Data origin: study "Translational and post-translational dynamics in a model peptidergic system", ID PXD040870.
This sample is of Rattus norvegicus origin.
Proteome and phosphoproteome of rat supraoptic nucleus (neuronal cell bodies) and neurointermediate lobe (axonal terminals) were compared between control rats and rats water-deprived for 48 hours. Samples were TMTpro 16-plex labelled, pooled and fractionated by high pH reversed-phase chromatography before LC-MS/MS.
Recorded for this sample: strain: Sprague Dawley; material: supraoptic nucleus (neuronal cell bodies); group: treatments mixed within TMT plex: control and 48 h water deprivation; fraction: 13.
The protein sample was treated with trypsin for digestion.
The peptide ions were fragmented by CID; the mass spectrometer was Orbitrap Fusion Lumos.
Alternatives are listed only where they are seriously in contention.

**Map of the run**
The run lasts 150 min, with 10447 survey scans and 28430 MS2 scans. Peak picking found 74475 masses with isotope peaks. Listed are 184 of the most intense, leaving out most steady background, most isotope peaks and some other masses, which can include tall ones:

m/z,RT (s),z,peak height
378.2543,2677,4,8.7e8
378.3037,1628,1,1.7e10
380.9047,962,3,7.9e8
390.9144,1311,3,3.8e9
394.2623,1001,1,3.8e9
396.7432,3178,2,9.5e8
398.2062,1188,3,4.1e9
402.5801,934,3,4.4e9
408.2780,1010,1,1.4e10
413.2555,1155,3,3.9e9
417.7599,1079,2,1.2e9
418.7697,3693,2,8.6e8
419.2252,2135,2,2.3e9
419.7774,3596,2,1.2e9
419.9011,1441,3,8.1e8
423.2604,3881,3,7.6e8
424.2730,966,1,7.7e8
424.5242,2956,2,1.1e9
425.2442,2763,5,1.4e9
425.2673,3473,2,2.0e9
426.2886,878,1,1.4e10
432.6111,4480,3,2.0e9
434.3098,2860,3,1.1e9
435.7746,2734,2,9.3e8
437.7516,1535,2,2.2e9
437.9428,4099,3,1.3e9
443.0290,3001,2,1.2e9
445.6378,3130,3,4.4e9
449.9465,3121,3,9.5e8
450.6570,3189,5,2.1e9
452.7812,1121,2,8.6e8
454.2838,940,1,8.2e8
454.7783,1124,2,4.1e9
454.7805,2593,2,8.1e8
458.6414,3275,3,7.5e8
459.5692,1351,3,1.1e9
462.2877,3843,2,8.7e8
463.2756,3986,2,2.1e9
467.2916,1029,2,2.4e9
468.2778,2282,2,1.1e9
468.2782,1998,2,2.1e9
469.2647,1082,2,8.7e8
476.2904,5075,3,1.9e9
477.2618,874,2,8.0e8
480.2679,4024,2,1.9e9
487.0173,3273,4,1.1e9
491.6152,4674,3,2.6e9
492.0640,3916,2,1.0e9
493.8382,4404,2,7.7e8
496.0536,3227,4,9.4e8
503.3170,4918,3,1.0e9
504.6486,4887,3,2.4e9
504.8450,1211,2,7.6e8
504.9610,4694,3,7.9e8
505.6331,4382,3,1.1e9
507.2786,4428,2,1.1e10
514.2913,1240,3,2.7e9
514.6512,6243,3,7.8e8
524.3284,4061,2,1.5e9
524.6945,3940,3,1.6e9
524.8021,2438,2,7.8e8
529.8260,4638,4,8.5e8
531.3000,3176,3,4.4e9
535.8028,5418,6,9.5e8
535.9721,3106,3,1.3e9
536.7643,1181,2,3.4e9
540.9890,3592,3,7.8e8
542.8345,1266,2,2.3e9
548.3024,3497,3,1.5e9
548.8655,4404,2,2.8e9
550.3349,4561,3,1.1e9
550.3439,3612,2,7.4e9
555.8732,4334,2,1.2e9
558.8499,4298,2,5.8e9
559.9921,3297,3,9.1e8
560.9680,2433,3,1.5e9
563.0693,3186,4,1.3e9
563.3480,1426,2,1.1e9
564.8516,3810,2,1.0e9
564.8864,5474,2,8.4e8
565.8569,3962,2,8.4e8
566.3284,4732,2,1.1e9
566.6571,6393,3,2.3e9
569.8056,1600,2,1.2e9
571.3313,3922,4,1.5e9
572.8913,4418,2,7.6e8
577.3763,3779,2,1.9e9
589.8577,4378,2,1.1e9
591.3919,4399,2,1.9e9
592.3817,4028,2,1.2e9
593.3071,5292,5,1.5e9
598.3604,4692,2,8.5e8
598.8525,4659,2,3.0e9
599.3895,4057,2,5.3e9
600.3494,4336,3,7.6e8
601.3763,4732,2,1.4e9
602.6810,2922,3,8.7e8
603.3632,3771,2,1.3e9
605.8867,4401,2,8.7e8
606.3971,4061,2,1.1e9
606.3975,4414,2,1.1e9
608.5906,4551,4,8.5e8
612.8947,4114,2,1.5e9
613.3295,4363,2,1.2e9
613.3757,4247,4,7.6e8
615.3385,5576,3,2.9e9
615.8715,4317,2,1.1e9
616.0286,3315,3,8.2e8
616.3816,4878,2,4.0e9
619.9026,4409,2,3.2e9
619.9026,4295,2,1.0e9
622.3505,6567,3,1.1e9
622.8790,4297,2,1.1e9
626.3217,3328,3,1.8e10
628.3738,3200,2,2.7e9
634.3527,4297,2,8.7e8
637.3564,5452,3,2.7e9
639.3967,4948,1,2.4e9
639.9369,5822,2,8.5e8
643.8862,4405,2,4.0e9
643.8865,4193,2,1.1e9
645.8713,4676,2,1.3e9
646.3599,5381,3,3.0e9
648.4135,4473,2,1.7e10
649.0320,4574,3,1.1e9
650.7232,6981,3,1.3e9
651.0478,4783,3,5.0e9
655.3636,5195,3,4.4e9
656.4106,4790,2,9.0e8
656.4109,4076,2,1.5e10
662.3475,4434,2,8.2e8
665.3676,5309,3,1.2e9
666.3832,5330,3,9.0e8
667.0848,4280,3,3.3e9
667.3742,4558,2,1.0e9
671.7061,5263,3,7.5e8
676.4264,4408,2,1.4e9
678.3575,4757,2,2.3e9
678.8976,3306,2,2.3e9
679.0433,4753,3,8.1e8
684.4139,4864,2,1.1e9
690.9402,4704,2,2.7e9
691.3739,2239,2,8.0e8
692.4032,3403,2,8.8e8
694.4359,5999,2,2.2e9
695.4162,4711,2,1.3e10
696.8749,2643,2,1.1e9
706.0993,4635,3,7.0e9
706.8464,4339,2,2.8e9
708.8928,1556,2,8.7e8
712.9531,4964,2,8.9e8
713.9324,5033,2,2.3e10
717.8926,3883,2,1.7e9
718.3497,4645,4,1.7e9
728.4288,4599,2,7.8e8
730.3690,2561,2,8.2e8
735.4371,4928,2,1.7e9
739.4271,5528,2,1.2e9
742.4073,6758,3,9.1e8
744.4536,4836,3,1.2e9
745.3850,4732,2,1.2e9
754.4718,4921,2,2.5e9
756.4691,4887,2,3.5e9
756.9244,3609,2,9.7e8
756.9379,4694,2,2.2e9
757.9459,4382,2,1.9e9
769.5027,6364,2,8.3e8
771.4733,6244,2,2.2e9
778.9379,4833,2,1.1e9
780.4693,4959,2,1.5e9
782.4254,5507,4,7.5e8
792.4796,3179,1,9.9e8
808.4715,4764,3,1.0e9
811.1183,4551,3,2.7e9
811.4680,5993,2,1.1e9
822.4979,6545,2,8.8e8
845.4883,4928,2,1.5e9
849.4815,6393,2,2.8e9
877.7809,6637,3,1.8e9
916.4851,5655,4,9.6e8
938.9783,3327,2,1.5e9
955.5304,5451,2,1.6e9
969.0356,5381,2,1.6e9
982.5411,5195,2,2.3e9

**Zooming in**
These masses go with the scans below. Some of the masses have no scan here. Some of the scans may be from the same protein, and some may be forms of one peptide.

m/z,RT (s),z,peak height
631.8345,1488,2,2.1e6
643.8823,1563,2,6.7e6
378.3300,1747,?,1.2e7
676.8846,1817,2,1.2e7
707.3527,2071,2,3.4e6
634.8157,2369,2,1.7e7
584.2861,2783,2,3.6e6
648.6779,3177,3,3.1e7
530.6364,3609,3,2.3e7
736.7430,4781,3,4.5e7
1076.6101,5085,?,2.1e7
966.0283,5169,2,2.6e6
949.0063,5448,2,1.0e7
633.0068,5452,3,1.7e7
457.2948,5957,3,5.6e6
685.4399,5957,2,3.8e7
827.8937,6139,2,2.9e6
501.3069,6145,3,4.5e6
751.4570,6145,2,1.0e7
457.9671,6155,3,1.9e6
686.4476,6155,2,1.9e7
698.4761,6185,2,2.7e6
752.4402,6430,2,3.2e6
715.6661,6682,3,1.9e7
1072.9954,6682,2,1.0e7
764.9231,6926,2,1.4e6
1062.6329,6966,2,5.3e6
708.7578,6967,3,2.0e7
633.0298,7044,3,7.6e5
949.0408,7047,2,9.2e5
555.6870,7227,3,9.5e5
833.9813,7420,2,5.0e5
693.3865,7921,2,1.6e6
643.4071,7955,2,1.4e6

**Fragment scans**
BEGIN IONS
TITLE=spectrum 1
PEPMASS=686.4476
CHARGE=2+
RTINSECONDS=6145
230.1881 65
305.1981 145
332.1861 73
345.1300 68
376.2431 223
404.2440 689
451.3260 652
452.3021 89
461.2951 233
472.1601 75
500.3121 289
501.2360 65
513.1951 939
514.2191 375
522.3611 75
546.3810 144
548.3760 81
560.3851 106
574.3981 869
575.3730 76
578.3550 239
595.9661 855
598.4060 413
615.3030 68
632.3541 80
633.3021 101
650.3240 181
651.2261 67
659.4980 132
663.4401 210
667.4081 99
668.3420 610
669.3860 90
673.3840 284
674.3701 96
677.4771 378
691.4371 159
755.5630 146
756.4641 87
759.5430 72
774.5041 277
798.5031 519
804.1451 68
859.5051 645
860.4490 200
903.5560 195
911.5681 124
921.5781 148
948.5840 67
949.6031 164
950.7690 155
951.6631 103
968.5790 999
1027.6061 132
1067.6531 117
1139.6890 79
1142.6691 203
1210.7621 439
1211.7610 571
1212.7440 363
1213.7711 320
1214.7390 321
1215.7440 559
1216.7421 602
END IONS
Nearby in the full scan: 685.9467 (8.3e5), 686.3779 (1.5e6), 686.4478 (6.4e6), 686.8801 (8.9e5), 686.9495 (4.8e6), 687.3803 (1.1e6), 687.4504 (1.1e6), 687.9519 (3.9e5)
Best hit: [TMTpro]-VGLLSFK[TMTpro] (confidence 98%)
Source protein: WD repeat-containing protein 44 (Wdr44, Q9R037)
Fragment annotation:
| m/z | ion |
|---|---|
| 451.3260 | y1 |
| 461.2951 | b2 |
| 546.3810 | a3 |
| 574.3981 | b3 |
| 598.4060 | y2 |
| 667.4081 | y3-H2O |
| 756.4641 | b5-H2O |
| 774.5041 | b5 |
| 798.5031 | y4 |
| 903.5560 | b6-H2O |
| 911.5681 | y5 |
| 921.5781 | b6 |
| 968.5790 | y6 |

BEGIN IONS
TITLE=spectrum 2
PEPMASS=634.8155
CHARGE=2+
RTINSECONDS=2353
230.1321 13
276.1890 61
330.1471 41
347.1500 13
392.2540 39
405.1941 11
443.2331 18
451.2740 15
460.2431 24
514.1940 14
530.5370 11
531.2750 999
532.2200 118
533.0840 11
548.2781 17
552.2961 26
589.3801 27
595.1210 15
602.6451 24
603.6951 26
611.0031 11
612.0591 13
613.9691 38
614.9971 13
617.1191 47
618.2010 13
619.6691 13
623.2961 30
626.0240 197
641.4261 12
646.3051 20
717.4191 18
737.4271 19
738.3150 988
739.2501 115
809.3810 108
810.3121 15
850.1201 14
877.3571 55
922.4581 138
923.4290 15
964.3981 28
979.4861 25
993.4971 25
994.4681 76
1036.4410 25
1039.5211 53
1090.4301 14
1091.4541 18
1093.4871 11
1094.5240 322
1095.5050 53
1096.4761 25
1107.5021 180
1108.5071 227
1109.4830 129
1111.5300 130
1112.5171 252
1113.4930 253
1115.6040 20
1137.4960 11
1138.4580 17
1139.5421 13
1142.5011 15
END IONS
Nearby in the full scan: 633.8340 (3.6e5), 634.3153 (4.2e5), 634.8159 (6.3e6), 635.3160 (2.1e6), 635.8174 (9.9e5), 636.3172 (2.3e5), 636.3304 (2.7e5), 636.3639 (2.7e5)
Best hit: [TMTpro]-SC[Carbamidomethyl]ADALGDR (confidence 99%)
Source protein: Complement component C9 (C9, Q62930)
Fragment annotation:
| m/z | ion |
|---|---|
| 330.1471 | y3-NH3 |
| 347.1500 | y3 |
| 392.2540 | b1 |
| 443.2331 | y4-NH3 |
| 460.2431 | y4 |
| 531.2750 | y5 |
| 552.2961 | b2 |
| 623.2961 | b3 |
| 646.3051 | y6 |
| 738.3150 | b4 |
| 809.3810 | b5 |
| 877.3571 | y8 |
| 922.4581 | b6 |
| 979.4861 | b7 |
| 1094.5240 | b8 |

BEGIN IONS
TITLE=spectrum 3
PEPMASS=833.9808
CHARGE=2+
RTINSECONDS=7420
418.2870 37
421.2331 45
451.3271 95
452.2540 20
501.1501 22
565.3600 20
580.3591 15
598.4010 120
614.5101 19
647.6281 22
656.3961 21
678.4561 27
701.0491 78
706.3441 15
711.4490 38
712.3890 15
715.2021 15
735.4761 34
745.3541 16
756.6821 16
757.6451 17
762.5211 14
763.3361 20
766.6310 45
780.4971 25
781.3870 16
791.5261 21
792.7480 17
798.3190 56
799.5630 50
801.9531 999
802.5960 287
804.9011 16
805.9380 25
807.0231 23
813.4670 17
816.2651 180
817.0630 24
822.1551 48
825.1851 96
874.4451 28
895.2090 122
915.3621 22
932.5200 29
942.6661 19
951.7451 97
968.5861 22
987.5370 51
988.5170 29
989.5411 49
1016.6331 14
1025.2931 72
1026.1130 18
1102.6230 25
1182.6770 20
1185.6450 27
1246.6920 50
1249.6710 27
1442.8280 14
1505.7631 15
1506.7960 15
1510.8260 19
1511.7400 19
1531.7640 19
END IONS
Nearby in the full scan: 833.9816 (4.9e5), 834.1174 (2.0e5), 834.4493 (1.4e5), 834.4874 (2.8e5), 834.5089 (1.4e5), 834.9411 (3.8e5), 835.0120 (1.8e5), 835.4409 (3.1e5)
Best hit: [TMTpro]-LM[Oxidation]LGPSVLDVFR (confidence 90%)
Source protein: Glucosidase II alpha subunit (Ganab, D3ZAN3)
Fragment annotation:
| m/z | ion |
|---|---|
| 418.2870 | b1 |
| 932.5200 | y8 |
| 989.5411 | y9 |
| 1102.6230 | y10 |
| 1185.6450 | y11-CH4SO |
| 1246.6920 | b9 |
| 1249.6710 | y11 |

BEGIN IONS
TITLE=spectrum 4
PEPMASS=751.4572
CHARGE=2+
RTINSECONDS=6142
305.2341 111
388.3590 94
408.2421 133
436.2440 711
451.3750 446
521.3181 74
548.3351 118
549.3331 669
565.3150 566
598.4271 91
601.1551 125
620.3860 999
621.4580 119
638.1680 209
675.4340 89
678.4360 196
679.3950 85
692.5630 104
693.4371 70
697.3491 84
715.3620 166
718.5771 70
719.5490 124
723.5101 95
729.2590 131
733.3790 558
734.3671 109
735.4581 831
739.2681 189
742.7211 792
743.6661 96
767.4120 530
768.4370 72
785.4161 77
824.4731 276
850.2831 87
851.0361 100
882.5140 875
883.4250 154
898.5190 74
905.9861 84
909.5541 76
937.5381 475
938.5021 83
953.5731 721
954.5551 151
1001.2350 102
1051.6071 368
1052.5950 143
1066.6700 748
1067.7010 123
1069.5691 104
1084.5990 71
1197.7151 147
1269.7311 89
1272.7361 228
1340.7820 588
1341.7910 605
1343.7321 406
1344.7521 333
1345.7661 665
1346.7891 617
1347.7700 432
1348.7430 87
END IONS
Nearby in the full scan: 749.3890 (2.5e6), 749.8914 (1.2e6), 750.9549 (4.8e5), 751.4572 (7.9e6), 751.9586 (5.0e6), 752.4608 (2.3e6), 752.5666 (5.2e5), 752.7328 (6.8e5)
Best hit: [TMTpro]-MLAFGLNK[TMTpro] (confidence 99%)
Source protein: SBF1/SBF2 domain-containing protein (6430548M08Rikl, A6IZL7)
Fragment annotation:
| m/z | ion |
|---|---|
| 408.2421 | a1 |
| 436.2440 | b1 |
| 521.3181 | a2 |
| 548.3351 | y2-NH3 |
| 549.3331 | b2 |
| 620.3860 | b3 |
| 678.4360 | y3 |
| 735.4581 | y4 |
| 767.4120 | b4 |
| 824.4731 | b5 |
| 882.5140 | y5 |
| 909.5541 | a6 |
| 937.5381 | b6 |
| 953.5731 | y6 |
| 1051.6071 | b7 |
| 1052.5950 | b7 isotope |
| 1066.6700 | y7 |

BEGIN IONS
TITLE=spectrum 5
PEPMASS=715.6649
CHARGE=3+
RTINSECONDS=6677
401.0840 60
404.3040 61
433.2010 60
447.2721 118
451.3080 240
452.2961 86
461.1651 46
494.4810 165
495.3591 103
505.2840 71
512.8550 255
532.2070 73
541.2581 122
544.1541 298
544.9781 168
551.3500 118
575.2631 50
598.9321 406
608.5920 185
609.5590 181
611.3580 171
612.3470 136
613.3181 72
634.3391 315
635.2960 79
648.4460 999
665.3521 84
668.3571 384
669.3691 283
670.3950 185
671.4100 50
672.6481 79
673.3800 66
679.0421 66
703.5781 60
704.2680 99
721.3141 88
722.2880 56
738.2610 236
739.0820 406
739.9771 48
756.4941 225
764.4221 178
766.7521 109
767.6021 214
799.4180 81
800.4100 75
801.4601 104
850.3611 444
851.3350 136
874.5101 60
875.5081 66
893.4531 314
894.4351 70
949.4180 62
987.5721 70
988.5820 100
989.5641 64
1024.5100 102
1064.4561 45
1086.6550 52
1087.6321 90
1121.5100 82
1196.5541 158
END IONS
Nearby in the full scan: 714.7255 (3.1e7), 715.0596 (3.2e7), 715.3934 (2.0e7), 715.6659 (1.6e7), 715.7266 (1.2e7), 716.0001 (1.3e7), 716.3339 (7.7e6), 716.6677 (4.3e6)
Best hit: [TMTpro]-TVC[Carbamidomethyl]VEMGDVESPFENQ (confidence 99%)
Source protein: 4-trimethylaminobutyraldehyde dehydrogenase (Aldh9a1, A0A0G2JSI1)
Fragment annotation:
| m/z | ion |
|---|---|
| 665.3521 | b3 |
| 704.2680 | y6-NH3 |
| 721.3141 | y6 |
| 764.4221 | b4 |
| 850.3611 | y7 |
| 893.4531 | b5 |
| 949.4180 | y8 |
| 1024.5100 | b6 |
| 1064.4561 | y9 |
| 1121.5100 | y10 |
| 1196.5541 | b8 |

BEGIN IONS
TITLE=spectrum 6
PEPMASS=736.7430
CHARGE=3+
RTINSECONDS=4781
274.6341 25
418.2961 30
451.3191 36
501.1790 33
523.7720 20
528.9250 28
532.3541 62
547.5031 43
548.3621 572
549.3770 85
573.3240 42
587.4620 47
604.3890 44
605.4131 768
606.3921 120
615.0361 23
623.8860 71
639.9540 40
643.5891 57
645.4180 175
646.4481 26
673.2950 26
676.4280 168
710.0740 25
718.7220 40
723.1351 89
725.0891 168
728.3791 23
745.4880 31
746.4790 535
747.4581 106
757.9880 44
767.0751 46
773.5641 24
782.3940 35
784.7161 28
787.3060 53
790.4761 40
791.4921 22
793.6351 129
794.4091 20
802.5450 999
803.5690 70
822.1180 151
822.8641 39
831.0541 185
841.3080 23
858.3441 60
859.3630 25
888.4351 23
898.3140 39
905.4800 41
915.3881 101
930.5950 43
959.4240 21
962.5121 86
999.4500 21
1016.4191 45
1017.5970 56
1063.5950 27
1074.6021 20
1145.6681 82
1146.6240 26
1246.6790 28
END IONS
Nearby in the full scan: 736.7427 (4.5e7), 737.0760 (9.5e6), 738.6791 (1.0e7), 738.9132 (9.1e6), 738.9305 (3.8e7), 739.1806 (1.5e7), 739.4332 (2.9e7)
Best hit: [TMTpro]-LNITPSSGATGN[Deamidated]NAGPK[TMTpro] (confidence 90%); [TMTpro]-LNITPSSGATGNN[Deamidated]AGPK[TMTpro] (confidence 10%)
Source protein: Protein NDRG1 (Ndrg1, Q6JE36)
Fragment annotation, assuming the first:
| m/z | ion |
|---|---|
| 418.2961 | b1 |
| 451.3191 | y1 |
| 523.7720 | y8-NH3++ |
| 532.3541 | b2 |
| 548.3621 | y2 |
| 605.4131 | y3 |
| 645.4180 | b3 |
| 676.4280 | y4 |
| 746.4790 | b4 |
| 782.3940 | y14++ |
| 790.4761 | y5 |
| 791.4921 | y5 isotope |
| 905.4800 | y6 |
| 930.5950 | b6 |
| 962.5121 | y7 |
| 1017.5970 | b7 |
| 1063.5950 | y8 |
| 1074.6021 | b8 |
| 1145.6681 | b9 |
| 1246.6790 | b10 |

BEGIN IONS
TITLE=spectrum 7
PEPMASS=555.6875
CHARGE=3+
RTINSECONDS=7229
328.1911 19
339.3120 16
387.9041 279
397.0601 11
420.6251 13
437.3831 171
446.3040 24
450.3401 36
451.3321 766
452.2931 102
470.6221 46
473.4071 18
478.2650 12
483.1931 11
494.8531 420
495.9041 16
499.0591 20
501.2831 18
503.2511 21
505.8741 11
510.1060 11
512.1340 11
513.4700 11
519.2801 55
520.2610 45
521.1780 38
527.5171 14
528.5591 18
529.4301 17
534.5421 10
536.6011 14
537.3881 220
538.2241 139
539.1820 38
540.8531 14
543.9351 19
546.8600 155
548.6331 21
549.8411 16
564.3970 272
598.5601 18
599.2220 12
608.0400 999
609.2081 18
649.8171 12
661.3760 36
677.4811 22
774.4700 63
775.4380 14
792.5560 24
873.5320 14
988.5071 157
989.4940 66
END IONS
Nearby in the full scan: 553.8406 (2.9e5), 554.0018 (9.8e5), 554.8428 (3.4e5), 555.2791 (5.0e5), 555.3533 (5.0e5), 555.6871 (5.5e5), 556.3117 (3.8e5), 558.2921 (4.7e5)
Best hit: [TMTpro]-DQLIVN[Deamidated]LLK[TMTpro] (confidence 98%)
Source protein: L-lactate dehydrogenase A chain (Ldha, P04642)
Fragment annotation:
| m/z | ion |
|---|---|
| 446.3040 | y5++ |
| 451.3321 | y1 |
| 564.3970 | y2 |
| 661.3760 | b3 |
| 677.4811 | y3 |
| 774.4700 | b4 |
| 873.5320 | b5 |

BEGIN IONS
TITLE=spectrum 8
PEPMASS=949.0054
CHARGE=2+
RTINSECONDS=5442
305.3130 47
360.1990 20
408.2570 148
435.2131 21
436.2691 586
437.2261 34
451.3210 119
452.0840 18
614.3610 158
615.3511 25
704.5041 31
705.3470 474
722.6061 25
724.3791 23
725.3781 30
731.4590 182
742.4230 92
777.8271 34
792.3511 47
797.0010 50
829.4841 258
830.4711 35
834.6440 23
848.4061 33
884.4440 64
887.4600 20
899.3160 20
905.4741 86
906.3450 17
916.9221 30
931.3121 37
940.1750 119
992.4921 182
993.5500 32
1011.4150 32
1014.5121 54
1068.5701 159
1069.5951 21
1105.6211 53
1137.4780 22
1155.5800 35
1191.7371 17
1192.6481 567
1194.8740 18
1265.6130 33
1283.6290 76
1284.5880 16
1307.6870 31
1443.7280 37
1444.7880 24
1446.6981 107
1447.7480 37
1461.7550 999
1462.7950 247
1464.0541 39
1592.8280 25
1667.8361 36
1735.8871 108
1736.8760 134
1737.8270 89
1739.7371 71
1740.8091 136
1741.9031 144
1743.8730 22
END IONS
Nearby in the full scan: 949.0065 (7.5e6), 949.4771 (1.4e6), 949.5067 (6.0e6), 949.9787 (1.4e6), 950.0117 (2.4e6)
Best hit: [TMTpro]-MPGDSLYSQYK[TMTpro] (confidence 99%)
Source protein: Isoform 2 of Actin-binding LIM protein 2 (Ablim2, Q6KC51-2) (or a close relative)
Fragment annotation:
| m/z | ion |
|---|---|
| 408.2570 | a1 |
| 436.2691 | b1 |
| 451.3210 | y1 |
| 614.3610 | y2 |
| 705.3470 | b4 |
| 742.4230 | y3 |
| 829.4841 | y4 |
| 887.4600 | b6-H2O |
| 905.4741 | b6 |
| 1068.5701 | b7 |
| 1105.6211 | y6 |
| 1155.5800 | b8 |
| 1192.6481 | y7 |
| 1265.6130 | b9-H2O |
| 1283.6290 | b9 |
| 1307.6870 | y8 |
| 1443.7280 | y10-H2O |
| 1446.6981 | b10 |
| 1461.7550 | y10 |

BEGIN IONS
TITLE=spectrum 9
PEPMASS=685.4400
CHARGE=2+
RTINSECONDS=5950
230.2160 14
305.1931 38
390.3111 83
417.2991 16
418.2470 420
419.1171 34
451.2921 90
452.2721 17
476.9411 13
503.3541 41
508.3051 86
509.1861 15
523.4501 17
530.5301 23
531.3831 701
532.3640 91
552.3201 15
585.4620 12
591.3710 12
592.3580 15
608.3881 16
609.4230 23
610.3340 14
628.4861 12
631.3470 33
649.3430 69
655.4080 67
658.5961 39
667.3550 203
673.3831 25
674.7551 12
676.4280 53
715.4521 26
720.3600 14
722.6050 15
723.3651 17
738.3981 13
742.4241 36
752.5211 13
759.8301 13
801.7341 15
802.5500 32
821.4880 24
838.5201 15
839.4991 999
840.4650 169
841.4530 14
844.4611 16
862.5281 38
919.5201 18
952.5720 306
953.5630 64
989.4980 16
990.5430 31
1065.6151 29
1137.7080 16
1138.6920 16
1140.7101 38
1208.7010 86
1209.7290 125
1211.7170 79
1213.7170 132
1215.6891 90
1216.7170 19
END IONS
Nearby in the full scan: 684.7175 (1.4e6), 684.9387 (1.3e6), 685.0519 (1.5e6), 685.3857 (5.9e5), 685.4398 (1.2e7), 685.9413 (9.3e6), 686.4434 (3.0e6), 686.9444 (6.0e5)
Best hit: [TMTpro]-LLPSFGK[TMTpro] (confidence 99%)
Source protein: AMP deaminase 3 (Ampd3, O09178)
Fragment annotation:
| m/z | ion |
|---|---|
| 390.3111 | a1 |
| 531.3831 | b2 |
| 655.4080 | y3 |
| 676.4280 | parent-H2O++ |
| 715.4521 | b4 |
| 742.4241 | y4 |
| 821.4880 | y5-H2O |
| 839.4991 | y5 |
| 862.5281 | b5 |
| 919.5201 | b6 |
| 952.5720 | y6 |
| 953.5630 | y6 isotope |

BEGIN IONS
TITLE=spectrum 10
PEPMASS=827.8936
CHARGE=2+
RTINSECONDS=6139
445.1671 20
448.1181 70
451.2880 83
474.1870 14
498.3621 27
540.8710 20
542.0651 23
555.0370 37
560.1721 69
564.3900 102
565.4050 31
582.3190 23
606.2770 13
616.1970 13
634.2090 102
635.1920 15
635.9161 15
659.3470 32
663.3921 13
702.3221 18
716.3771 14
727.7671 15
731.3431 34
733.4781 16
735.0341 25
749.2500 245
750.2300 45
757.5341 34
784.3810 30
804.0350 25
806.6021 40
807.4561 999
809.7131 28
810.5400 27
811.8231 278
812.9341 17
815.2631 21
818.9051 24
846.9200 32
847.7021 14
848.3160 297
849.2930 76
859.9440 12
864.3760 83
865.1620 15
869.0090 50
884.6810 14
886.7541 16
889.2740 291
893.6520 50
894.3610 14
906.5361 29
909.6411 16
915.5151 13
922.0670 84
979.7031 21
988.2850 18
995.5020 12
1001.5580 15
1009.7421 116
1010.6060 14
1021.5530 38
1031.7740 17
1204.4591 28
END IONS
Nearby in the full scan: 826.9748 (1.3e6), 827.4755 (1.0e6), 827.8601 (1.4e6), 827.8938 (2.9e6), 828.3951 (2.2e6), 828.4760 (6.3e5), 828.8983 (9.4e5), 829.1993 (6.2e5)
Best hit: [Acetyl]-M[Oxidation]EEWDVPQMK[TMTpro] (confidence 90%)
Source protein: G protein subunit gamma 13 (Gng13, G3V8Y0)
Fragment annotation:
| m/z | ion |
|---|---|
| 445.1671 | int. EEW |
| 616.1970 | b4-H2O |
| 634.2090 | b4 |
| 749.2500 | b5 |
| 807.4561 | y4 |
| 818.9051 | parent-H2O++ |
| 848.3160 | b6 |
| 906.5361 | y5 |
| 1021.5530 | y6 |
| 1204.4591 | b9 |

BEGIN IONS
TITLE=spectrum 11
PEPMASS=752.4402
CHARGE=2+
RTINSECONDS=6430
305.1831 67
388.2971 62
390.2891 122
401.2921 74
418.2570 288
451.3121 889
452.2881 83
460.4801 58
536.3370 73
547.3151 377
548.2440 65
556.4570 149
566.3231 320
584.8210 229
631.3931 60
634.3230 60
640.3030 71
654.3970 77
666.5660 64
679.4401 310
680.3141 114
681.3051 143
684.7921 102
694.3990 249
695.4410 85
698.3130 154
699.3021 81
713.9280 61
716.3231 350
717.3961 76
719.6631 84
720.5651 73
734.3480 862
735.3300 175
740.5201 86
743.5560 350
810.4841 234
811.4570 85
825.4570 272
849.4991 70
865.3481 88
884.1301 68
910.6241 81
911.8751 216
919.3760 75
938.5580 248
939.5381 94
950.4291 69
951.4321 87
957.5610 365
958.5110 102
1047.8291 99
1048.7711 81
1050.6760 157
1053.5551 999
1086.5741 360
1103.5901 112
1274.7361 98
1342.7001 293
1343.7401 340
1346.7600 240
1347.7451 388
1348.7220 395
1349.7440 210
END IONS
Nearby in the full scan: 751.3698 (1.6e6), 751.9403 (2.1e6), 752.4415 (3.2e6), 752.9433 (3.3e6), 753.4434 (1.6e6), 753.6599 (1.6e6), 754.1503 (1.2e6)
Best hit: [TMTpro]-LEFMLDK[TMTpro] (confidence 99%)
Source protein: PDZ domain-containing protein 8 (Pdzd8, D3ZXY2)
Fragment annotation:
| m/z | ion |
|---|---|
| 390.2891 | a1 |
| 451.3121 | y1 |
| 679.4401 | y3 |
| 694.3990 | b3 |
| 810.4841 | y4 |
| 825.4570 | b4 |
| 938.5580 | b5 |
| 939.5381 | y5-H2O |
| 957.5610 | y5 |
| 1053.5551 | b6 |
| 1086.5741 | y6 |

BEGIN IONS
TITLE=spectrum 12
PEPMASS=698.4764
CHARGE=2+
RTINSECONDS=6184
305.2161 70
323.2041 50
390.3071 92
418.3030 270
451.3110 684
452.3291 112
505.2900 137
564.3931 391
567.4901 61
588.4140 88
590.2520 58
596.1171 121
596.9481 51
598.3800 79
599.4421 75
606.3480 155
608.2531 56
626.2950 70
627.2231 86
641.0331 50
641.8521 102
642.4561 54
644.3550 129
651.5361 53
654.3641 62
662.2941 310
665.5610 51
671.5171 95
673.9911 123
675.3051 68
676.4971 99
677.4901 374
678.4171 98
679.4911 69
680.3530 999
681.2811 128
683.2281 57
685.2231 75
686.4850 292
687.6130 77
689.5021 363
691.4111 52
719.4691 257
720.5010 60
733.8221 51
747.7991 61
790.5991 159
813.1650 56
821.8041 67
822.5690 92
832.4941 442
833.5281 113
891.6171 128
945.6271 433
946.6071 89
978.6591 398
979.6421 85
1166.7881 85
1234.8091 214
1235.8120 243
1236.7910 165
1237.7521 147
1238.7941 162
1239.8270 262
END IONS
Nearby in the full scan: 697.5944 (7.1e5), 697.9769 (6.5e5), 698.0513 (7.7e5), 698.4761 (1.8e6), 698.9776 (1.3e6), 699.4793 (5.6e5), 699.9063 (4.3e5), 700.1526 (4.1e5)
Best hit: [TMTpro]-LSTLLIK[TMTpro] (confidence 99%)
Source protein: Stalled ribosome sensor GCN1 (Gcn1, F1LRI5)
Fragment annotation:
| m/z | ion |
|---|---|
| 305.2161 | intact tag |
| 390.3071 | a1 |
| 418.3030 | b1 |
| 451.3110 | y1 |
| 564.3931 | y2 |
| 677.4901 | y3 |
| 719.4691 | b4 |
| 790.5991 | y4 |
| 891.6171 | y5 |
| 945.6271 | b6 |
| 978.6591 | y6 |

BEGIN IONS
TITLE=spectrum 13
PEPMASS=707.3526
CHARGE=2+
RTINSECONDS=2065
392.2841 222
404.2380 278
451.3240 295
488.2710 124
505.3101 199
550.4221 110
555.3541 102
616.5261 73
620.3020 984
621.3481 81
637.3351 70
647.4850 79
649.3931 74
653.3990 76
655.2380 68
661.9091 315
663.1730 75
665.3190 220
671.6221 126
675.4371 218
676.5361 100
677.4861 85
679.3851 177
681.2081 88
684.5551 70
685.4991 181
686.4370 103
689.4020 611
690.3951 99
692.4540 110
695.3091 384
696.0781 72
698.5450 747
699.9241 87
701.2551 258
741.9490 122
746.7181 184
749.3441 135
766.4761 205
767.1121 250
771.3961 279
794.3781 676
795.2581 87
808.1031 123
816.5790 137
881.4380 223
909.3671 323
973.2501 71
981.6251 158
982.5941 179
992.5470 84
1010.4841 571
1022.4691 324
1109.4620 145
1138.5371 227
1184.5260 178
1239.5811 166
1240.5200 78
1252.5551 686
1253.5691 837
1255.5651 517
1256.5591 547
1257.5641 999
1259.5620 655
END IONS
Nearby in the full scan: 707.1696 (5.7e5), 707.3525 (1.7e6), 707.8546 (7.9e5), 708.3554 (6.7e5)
Best hit: [TMTpro]-SLC[Carbamidomethyl]ESEQTR (confidence 99%)
Source protein: Synaptic plasticity regulator PANTS (C11h22orf39, A6JSE6)
Fragment annotation:
| m/z | ion |
|---|---|
| 620.3020 | y5 |
| 749.3441 | y6 |
| 881.4380 | b5 |
| 909.3671 | y7 |
| 1010.4841 | b6 |
| 1022.4691 | y8 |
| 1138.5371 | b7 |
| 1239.5811 | b8 |

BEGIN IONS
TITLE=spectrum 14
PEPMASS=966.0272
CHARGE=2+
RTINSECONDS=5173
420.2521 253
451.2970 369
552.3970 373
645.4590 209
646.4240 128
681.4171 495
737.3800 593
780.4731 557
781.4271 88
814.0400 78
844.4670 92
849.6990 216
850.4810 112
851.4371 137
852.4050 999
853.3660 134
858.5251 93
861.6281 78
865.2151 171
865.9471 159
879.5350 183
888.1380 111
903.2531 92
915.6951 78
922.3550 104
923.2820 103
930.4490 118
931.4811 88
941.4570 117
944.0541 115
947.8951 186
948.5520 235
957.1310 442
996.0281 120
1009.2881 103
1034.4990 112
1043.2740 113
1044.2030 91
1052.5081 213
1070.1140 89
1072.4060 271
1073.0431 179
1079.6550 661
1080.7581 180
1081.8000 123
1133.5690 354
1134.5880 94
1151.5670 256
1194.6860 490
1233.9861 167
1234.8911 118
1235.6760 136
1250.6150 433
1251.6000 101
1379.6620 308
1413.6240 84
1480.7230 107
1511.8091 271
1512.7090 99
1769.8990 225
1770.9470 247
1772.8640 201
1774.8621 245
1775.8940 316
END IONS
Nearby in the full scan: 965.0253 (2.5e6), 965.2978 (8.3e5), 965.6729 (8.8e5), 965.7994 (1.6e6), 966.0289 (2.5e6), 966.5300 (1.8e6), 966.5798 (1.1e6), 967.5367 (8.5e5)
Best hit: [TMTpro]-DTTDDLSVVETK[TMTpro] (confidence 99%)
Source protein: Gap junction protein (Gjc3, F1LPT0)
Fragment annotation:
| m/z | ion |
|---|---|
| 420.2521 | b1 |
| 681.4171 | y3 |
| 737.3800 | b4 |
| 780.4731 | y4 |
| 852.4050 | b5 |
| 879.5350 | y5 |
| 948.5520 | y6-H2O |
| 1034.4990 | b7-H2O |
| 1052.5081 | b7 |
| 1079.6550 | y7 |
| 1133.5690 | b8-H2O |
| 1134.5880 | b8-H2O isotope |
| 1151.5670 | b8 |
| 1194.6860 | y8 |
| 1250.6150 | b9 |
| 1251.6000 | b9 isotope |
| 1379.6620 | b10 |
| 1480.7230 | b11 |
| 1511.8091 | y11 |

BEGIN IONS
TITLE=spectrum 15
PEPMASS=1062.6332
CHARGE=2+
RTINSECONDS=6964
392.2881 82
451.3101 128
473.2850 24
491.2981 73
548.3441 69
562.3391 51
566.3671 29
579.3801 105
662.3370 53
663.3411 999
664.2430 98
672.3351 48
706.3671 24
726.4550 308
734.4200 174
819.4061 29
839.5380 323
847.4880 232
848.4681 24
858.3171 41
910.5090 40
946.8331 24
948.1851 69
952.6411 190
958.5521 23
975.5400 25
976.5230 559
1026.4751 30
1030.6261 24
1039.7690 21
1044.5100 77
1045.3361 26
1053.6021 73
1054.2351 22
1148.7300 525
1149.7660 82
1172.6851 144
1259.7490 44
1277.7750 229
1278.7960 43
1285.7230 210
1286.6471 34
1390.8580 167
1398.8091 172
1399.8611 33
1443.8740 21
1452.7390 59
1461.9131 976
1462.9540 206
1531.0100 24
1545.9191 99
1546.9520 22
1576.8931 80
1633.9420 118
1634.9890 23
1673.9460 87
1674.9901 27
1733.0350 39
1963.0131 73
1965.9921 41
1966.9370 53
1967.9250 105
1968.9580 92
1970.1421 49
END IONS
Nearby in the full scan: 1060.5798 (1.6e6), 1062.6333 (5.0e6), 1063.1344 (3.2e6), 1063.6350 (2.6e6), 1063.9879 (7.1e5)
Best hit: [TMTpro]-SVGN[Deamidated]AIEPVILFQK[TMTpro] (confidence 99%)
Source protein: Microtubule-associated protein 1B (Map1b, P15205)
Fragment annotation:
| m/z | ion |
|---|---|
| 451.3101 | y1 |
| 491.2981 | b2 |
| 548.3441 | b3 |
| 562.3391 | y2-NH3 |
| 566.3671 | y7-NH3++ |
| 579.3801 | y2 |
| 663.3411 | b4 |
| 726.4550 | y3 |
| 734.4200 | b5 |
| 839.5380 | y4 |
| 847.4880 | b6 |
| 952.6411 | y5 |
| 958.5521 | b7-H2O |
| 976.5230 | b7 |
| 1053.6021 | parent-H2O++ |
| 1148.7300 | y7 |
| 1172.6851 | b9 |
| 1259.7490 | y8-H2O |
| 1277.7750 | y8 |
| 1278.7960 | y8 isotope |
| 1285.7230 | b10 |
| 1390.8580 | y9 |
| 1398.8091 | b11 |
| 1443.8740 | y10-H2O |
| 1461.9131 | y10 |
| 1545.9191 | b12 |
| 1576.8931 | y11 |
| 1633.9420 | y12 |
| 1673.9460 | b13 |
| 1733.0350 | y13 |

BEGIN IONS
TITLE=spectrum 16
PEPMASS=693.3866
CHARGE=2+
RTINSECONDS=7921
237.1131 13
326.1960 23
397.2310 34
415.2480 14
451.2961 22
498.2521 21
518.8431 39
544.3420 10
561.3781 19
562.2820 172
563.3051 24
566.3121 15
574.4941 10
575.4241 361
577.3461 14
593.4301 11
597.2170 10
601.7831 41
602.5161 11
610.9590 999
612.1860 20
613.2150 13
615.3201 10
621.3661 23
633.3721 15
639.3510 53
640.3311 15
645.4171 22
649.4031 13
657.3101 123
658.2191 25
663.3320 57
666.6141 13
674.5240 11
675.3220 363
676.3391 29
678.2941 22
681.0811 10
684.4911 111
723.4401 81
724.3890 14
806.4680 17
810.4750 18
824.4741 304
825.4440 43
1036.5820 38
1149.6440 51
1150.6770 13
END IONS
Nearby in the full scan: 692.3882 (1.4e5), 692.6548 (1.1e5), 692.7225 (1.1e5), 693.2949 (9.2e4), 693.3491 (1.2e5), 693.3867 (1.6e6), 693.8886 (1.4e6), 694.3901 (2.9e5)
Best hit: [TMTpro]-TGLFTPDLAF (confidence 85%)
Source protein: Dynamin-1 (Dnm1, P21575) (or a close relative)
Fragment annotation:
| m/z | ion |
|---|---|
| 562.2820 | y5 |
| 663.3320 | y6 |
| 723.4401 | b4 |
| 806.4680 | b5-H2O |
| 824.4741 | b5 |
| 1036.5820 | b7 |
| 1149.6440 | b8 |

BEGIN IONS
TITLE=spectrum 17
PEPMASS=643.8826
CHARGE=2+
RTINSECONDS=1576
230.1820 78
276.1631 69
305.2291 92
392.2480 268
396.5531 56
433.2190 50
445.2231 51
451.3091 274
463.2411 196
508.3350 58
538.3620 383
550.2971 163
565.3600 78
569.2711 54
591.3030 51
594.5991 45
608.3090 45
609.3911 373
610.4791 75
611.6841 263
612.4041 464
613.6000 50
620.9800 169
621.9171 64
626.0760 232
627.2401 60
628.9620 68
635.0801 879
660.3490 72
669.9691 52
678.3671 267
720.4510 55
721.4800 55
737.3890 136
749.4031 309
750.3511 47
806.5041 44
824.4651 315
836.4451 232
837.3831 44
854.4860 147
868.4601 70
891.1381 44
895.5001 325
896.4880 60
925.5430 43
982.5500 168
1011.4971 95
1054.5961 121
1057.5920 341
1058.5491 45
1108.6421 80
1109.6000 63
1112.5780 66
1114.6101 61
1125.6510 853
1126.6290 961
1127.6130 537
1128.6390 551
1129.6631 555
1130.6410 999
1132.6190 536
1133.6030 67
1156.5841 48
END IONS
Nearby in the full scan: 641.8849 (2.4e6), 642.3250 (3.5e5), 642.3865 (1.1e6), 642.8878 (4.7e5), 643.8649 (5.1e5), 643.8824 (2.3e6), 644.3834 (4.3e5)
Best hit: [TMTpro]-SASQASK[TMTpro] (confidence 99%)
Source protein: Monocarboxylate transporter 2 (Slc16a7, Q63344)
Fragment annotation:
| m/z | ion |
|---|---|
| 392.2480 | b1 |
| 451.3091 | y1 |
| 538.3620 | y2 |
| 550.2971 | b3 |
| 609.3911 | y3 |
| 660.3490 | b4-H2O |
| 678.3671 | b4 |
| 749.4031 | b5 |
| 824.4651 | y5 |
| 836.4451 | b6 |
| 895.5001 | y6 |

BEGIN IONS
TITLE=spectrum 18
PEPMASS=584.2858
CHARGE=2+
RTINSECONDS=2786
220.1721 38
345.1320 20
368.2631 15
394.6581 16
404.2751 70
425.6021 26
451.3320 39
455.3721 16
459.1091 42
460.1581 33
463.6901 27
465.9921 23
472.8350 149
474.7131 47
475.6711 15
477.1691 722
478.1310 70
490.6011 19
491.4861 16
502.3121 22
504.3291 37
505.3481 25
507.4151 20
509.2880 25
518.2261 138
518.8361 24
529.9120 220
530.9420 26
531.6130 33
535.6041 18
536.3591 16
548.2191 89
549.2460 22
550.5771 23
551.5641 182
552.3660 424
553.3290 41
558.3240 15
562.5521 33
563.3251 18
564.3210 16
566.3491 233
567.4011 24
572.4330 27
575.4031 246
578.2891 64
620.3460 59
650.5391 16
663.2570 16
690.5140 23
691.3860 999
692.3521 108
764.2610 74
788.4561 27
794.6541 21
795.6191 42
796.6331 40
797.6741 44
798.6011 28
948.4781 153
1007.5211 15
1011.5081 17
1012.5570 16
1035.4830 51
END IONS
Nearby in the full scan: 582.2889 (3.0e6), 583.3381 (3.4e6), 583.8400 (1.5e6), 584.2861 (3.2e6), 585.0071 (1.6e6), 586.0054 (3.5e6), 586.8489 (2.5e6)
Best hit: [TMTpro]-VTDAPC[Carbamidomethyl]SN (confidence 99%)
Source protein: Neuropilin-2 (Nrp2, O35276)
Fragment annotation:
| m/z | ion |
|---|---|
| 404.2751 | b1 |
| 460.1581 | y4-NH3 |
| 477.1691 | y4 |
| 505.3481 | b2 |
| 548.2191 | y5 |
| 620.3460 | b3 |
| 663.2570 | y6 |
| 691.3860 | b4 |
| 764.2610 | y7 |
| 788.4561 | b5 |
| 948.4781 | b6 |
| 1035.4830 | b7 |

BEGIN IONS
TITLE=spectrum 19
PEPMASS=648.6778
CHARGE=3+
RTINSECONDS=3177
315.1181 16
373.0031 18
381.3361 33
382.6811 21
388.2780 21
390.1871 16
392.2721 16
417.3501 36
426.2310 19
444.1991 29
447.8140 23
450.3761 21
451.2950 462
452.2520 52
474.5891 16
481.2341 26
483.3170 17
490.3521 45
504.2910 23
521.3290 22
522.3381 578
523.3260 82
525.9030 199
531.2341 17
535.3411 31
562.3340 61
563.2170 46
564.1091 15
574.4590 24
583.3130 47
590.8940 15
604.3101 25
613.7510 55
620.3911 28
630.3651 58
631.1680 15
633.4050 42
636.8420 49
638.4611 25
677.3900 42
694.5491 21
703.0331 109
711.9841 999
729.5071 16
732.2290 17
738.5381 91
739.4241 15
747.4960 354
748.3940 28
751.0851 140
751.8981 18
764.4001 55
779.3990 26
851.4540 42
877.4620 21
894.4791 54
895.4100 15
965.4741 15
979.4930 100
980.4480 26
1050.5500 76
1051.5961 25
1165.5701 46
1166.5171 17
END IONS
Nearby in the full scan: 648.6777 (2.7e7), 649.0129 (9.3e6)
Best hit: [TMTpro]-SGIDSSQADQEAK[TMTpro] (confidence 99%)
Source protein: Ubiquitin-conjugating enzyme E2, J1 (Ube2j1, A0A8I6A9S4)
Fragment annotation:
| m/z | ion |
|---|---|
| 522.3381 | y2 |
| 562.3340 | b3 |
| 633.4050 | y3-H2O |
| 677.3900 | b4 |
| 748.3940 | y11++ |
| 764.4001 | b5 |
| 851.4540 | b6 |
| 877.4620 | y5-NH3 |
| 894.4791 | y5 |
| 979.4930 | b7 |
| 1050.5500 | b8 |
| 1165.5701 | b9 |

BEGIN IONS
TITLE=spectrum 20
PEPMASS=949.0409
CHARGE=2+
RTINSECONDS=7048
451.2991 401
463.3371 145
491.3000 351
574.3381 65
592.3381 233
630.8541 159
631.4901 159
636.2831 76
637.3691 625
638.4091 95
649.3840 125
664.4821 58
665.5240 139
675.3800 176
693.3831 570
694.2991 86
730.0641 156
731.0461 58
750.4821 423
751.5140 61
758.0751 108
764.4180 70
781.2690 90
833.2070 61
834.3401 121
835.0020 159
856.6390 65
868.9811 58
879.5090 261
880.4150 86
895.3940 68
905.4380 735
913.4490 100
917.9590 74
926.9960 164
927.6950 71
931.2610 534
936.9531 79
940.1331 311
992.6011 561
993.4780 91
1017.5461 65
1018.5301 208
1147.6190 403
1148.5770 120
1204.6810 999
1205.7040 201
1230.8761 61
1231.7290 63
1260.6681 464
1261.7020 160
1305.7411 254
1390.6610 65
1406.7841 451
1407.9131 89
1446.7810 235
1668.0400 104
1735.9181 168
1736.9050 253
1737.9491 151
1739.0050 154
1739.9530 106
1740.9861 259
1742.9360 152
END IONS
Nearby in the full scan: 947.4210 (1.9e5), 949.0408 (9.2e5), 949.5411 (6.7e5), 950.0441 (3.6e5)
Best hit: [TMTpro]-WTTPDIEIWK[TMTpro] (confidence 99%)
Source protein: Teneurin transmembrane protein 3 (Tenm3, A0ABK0M886)
Fragment annotation:
| m/z | ion |
|---|---|
| 451.2991 | y1 |
| 491.3000 | b1 |
| 574.3381 | b2-H2O |
| 592.3381 | b2 |
| 675.3800 | b3-H2O |
| 693.3831 | b3 |
| 750.4821 | y3 |
| 879.5090 | y4 |
| 905.4380 | b5 |
| 992.6011 | y5 |
| 1018.5301 | b6 |
| 1147.6190 | b7 |
| 1204.6810 | y7 |
| 1205.7040 | y7 isotope |
| 1260.6681 | b8 |
| 1305.7411 | y8 |
| 1406.7841 | y9 |
| 1446.7810 | b9 |

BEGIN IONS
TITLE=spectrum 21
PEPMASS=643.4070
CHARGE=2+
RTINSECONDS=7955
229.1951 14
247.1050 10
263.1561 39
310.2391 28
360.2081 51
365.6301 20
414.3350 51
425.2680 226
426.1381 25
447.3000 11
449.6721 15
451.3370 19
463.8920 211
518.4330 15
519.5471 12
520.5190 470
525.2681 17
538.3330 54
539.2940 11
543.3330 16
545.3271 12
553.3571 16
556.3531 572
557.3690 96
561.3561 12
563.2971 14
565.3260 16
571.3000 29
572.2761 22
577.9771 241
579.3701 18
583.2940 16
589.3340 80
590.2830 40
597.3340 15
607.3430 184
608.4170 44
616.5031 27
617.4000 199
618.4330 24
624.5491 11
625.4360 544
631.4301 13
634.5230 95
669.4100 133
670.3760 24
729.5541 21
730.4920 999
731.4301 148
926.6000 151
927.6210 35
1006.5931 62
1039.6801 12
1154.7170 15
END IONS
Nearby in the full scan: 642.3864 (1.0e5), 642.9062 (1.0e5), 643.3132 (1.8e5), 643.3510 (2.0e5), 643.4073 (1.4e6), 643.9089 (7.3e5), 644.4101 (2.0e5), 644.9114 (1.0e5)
Best hit: [TMTpro]-AAAVLPVLDL (confidence 99%)
Source protein: NADH dehydrogenase [ubiquinone] flavoprotein 2, mitochondrial (Ndufv2, P19234)
Fragment annotation:
| m/z | ion |
|---|---|
| 360.2081 | y3 |
| 447.3000 | b2 |
| 538.3330 | y5-H2O |
| 556.3531 | y5 |
| 617.4000 | b4 |
| 669.4100 | y6 |
| 730.4920 | b5 |
| 926.6000 | b7 |
| 1039.6801 | b8 |
| 1154.7170 | b9 |

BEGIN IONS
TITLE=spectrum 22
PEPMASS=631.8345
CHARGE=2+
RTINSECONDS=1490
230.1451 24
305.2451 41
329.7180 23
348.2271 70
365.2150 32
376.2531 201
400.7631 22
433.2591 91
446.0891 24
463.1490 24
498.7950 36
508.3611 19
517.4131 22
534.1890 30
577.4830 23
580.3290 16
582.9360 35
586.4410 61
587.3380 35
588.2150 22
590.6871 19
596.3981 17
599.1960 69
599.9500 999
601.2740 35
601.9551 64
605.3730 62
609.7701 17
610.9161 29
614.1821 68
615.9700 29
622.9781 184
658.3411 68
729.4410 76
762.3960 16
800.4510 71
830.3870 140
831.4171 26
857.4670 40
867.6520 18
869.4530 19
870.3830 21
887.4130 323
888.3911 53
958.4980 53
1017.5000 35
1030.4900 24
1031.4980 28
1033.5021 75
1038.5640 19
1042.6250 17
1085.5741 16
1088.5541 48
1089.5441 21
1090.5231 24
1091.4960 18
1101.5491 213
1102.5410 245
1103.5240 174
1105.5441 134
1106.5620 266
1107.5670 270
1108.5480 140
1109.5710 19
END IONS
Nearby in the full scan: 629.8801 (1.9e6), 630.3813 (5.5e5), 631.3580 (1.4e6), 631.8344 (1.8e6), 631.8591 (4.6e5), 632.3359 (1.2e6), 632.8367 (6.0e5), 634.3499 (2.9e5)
Best hit: [TMTpro]-AGPGAAAGC[Carbamidomethyl]AR (confidence 99%)
Source protein: MIA SH3 domain ER export factor 2 (Mia2, A0A0G2K2J9)
Fragment annotation:
| m/z | ion |
|---|---|
| 376.2531 | b1 |
| 433.2591 | b2 |
| 587.3380 | b4 |
| 729.4410 | b6 |
| 800.4510 | b7 |
| 830.3870 | y9 |
| 857.4670 | b8 |
| 870.3830 | y10-NH3 |
| 887.4130 | y10 |
| 1017.5000 | b9 |
| 1088.5541 | b10 |
| 1089.5441 | b10 isotope |

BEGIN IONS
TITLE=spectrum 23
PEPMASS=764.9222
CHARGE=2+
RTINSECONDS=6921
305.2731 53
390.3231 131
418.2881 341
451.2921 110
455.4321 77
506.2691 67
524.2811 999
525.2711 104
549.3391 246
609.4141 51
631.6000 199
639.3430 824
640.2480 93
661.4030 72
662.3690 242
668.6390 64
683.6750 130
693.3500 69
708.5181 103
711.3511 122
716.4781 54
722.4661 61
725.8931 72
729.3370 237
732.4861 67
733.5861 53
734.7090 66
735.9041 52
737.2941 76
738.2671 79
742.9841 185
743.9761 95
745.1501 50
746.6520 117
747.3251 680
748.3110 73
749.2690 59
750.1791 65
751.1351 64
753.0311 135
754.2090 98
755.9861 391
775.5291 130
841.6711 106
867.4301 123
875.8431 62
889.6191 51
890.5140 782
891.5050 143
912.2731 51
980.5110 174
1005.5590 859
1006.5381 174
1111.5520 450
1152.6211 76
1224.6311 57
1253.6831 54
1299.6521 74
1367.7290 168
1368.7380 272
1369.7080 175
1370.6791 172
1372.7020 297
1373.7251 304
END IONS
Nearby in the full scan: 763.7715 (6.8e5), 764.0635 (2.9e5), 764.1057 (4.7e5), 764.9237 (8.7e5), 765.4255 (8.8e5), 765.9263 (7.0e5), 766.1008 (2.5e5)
Best hit: [TMTpro]-IMLLDDFTTR (confidence 99%)
Source protein: Syntaxin binding protein 3 (Stxbp3, Q99PV2)
Fragment annotation:
| m/z | ion |
|---|---|
| 418.2881 | b1 |
| 506.2691 | y4-H2O |
| 524.2811 | y4 |
| 549.3391 | b2 |
| 737.2941 | y6-NH3 |
| 775.5291 | b4 |
| 867.4301 | y7 |
| 890.5140 | b5 |
| 891.5050 | b5 isotope |
| 980.5110 | y8 |
| 1005.5590 | b6 |
| 1111.5520 | y9 |
| 1152.6211 | b7 |
| 1253.6831 | b8 |

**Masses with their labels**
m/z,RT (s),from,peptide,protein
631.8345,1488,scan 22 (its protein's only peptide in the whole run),[TMTpro]-AGPGAAAGC[Carbamidomethyl]AR,Mia2 (rests on one peptide)
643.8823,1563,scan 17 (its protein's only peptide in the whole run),[TMTpro]-SASQASK[TMTpro],Slc16a7 (rests on one peptide)
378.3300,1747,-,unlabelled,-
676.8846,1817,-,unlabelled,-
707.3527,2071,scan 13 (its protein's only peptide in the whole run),[TMTpro]-SLC[Carbamidomethyl]ESEQTR,C11h22orf39 (rests on one peptide)
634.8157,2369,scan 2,[TMTpro]-SC[Carbamidomethyl]ADALGDR,C9
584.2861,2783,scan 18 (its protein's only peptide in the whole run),[TMTpro]-VTDAPC[Carbamidomethyl]SN,Nrp2 (rests on one peptide)
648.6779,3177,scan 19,[TMTpro]-SGIDSSQADQEAK[TMTpro],Ube2j1
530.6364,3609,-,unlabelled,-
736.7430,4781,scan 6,[TMTpro]-LNITPSSGATGN[Deamidated]NAGPK[TMTpro] (site uncertain),Ndrg1
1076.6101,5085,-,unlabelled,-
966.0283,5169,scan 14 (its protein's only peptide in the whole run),[TMTpro]-DTTDDLSVVETK[TMTpro],Gjc3 (rests on one peptide)
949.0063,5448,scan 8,[TMTpro]-MPGDSLYSQYK[TMTpro],Ablim2 (or a close relative)
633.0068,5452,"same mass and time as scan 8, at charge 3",[TMTpro]-MPGDSLYSQYK[TMTpro],Ablim2 (or a close relative)
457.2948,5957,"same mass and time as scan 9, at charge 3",[TMTpro]-LLPSFGK[TMTpro],Ampd3
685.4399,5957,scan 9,[TMTpro]-LLPSFGK[TMTpro],Ampd3
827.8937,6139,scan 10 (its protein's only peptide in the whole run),[Acetyl]-M[Oxidation]EEWDVPQMK[TMTpro],Gng13 (rests on one peptide)
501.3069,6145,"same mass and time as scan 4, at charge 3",[TMTpro]-MLAFGLNK[TMTpro],SBF1/SBF2 domain-containing protein (A6IZL7)
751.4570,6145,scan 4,[TMTpro]-MLAFGLNK[TMTpro],SBF1/SBF2 domain-containing protein (A6IZL7)
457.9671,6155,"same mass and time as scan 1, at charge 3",[TMTpro]-VGLLSFK[TMTpro],Wdr44
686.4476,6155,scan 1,[TMTpro]-VGLLSFK[TMTpro],Wdr44
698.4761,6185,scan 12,[TMTpro]-LSTLLIK[TMTpro],Gcn1
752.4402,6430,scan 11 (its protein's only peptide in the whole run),[TMTpro]-LEFMLDK[TMTpro],Pdzd8 (rests on one peptide)
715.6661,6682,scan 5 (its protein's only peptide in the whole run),[TMTpro]-TVC[Carbamidomethyl]VEMGDVESPFENQ,Aldh9a1 (rests on one peptide)
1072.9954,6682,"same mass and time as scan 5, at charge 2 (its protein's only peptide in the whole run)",[TMTpro]-TVC[Carbamidomethyl]VEMGDVESPFENQ,Aldh9a1 (rests on one peptide)
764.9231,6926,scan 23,[TMTpro]-IMLLDDFTTR,Stxbp3
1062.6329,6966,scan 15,[TMTpro]-SVGN[Deamidated]AIEPVILFQK[TMTpro],Map1b
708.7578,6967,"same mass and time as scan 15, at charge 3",[TMTpro]-SVGN[Deamidated]AIEPVILFQK[TMTpro],Map1b
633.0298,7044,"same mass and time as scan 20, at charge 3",[TMTpro]-WTTPDIEIWK[TMTpro],Tenm3
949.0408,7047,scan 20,[TMTpro]-WTTPDIEIWK[TMTpro],Tenm3
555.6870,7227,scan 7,[TMTpro]-DQLIVN[Deamidated]LLK[TMTpro],Ldha
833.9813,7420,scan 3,[TMTpro]-LM[Oxidation]LGPSVLDVFR,Ganab
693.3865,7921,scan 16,[TMTpro]-TGLFTPDLAF,Dnm1 (or a close relative)
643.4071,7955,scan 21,[TMTpro]-AAAVLPVLDL,Ndufv2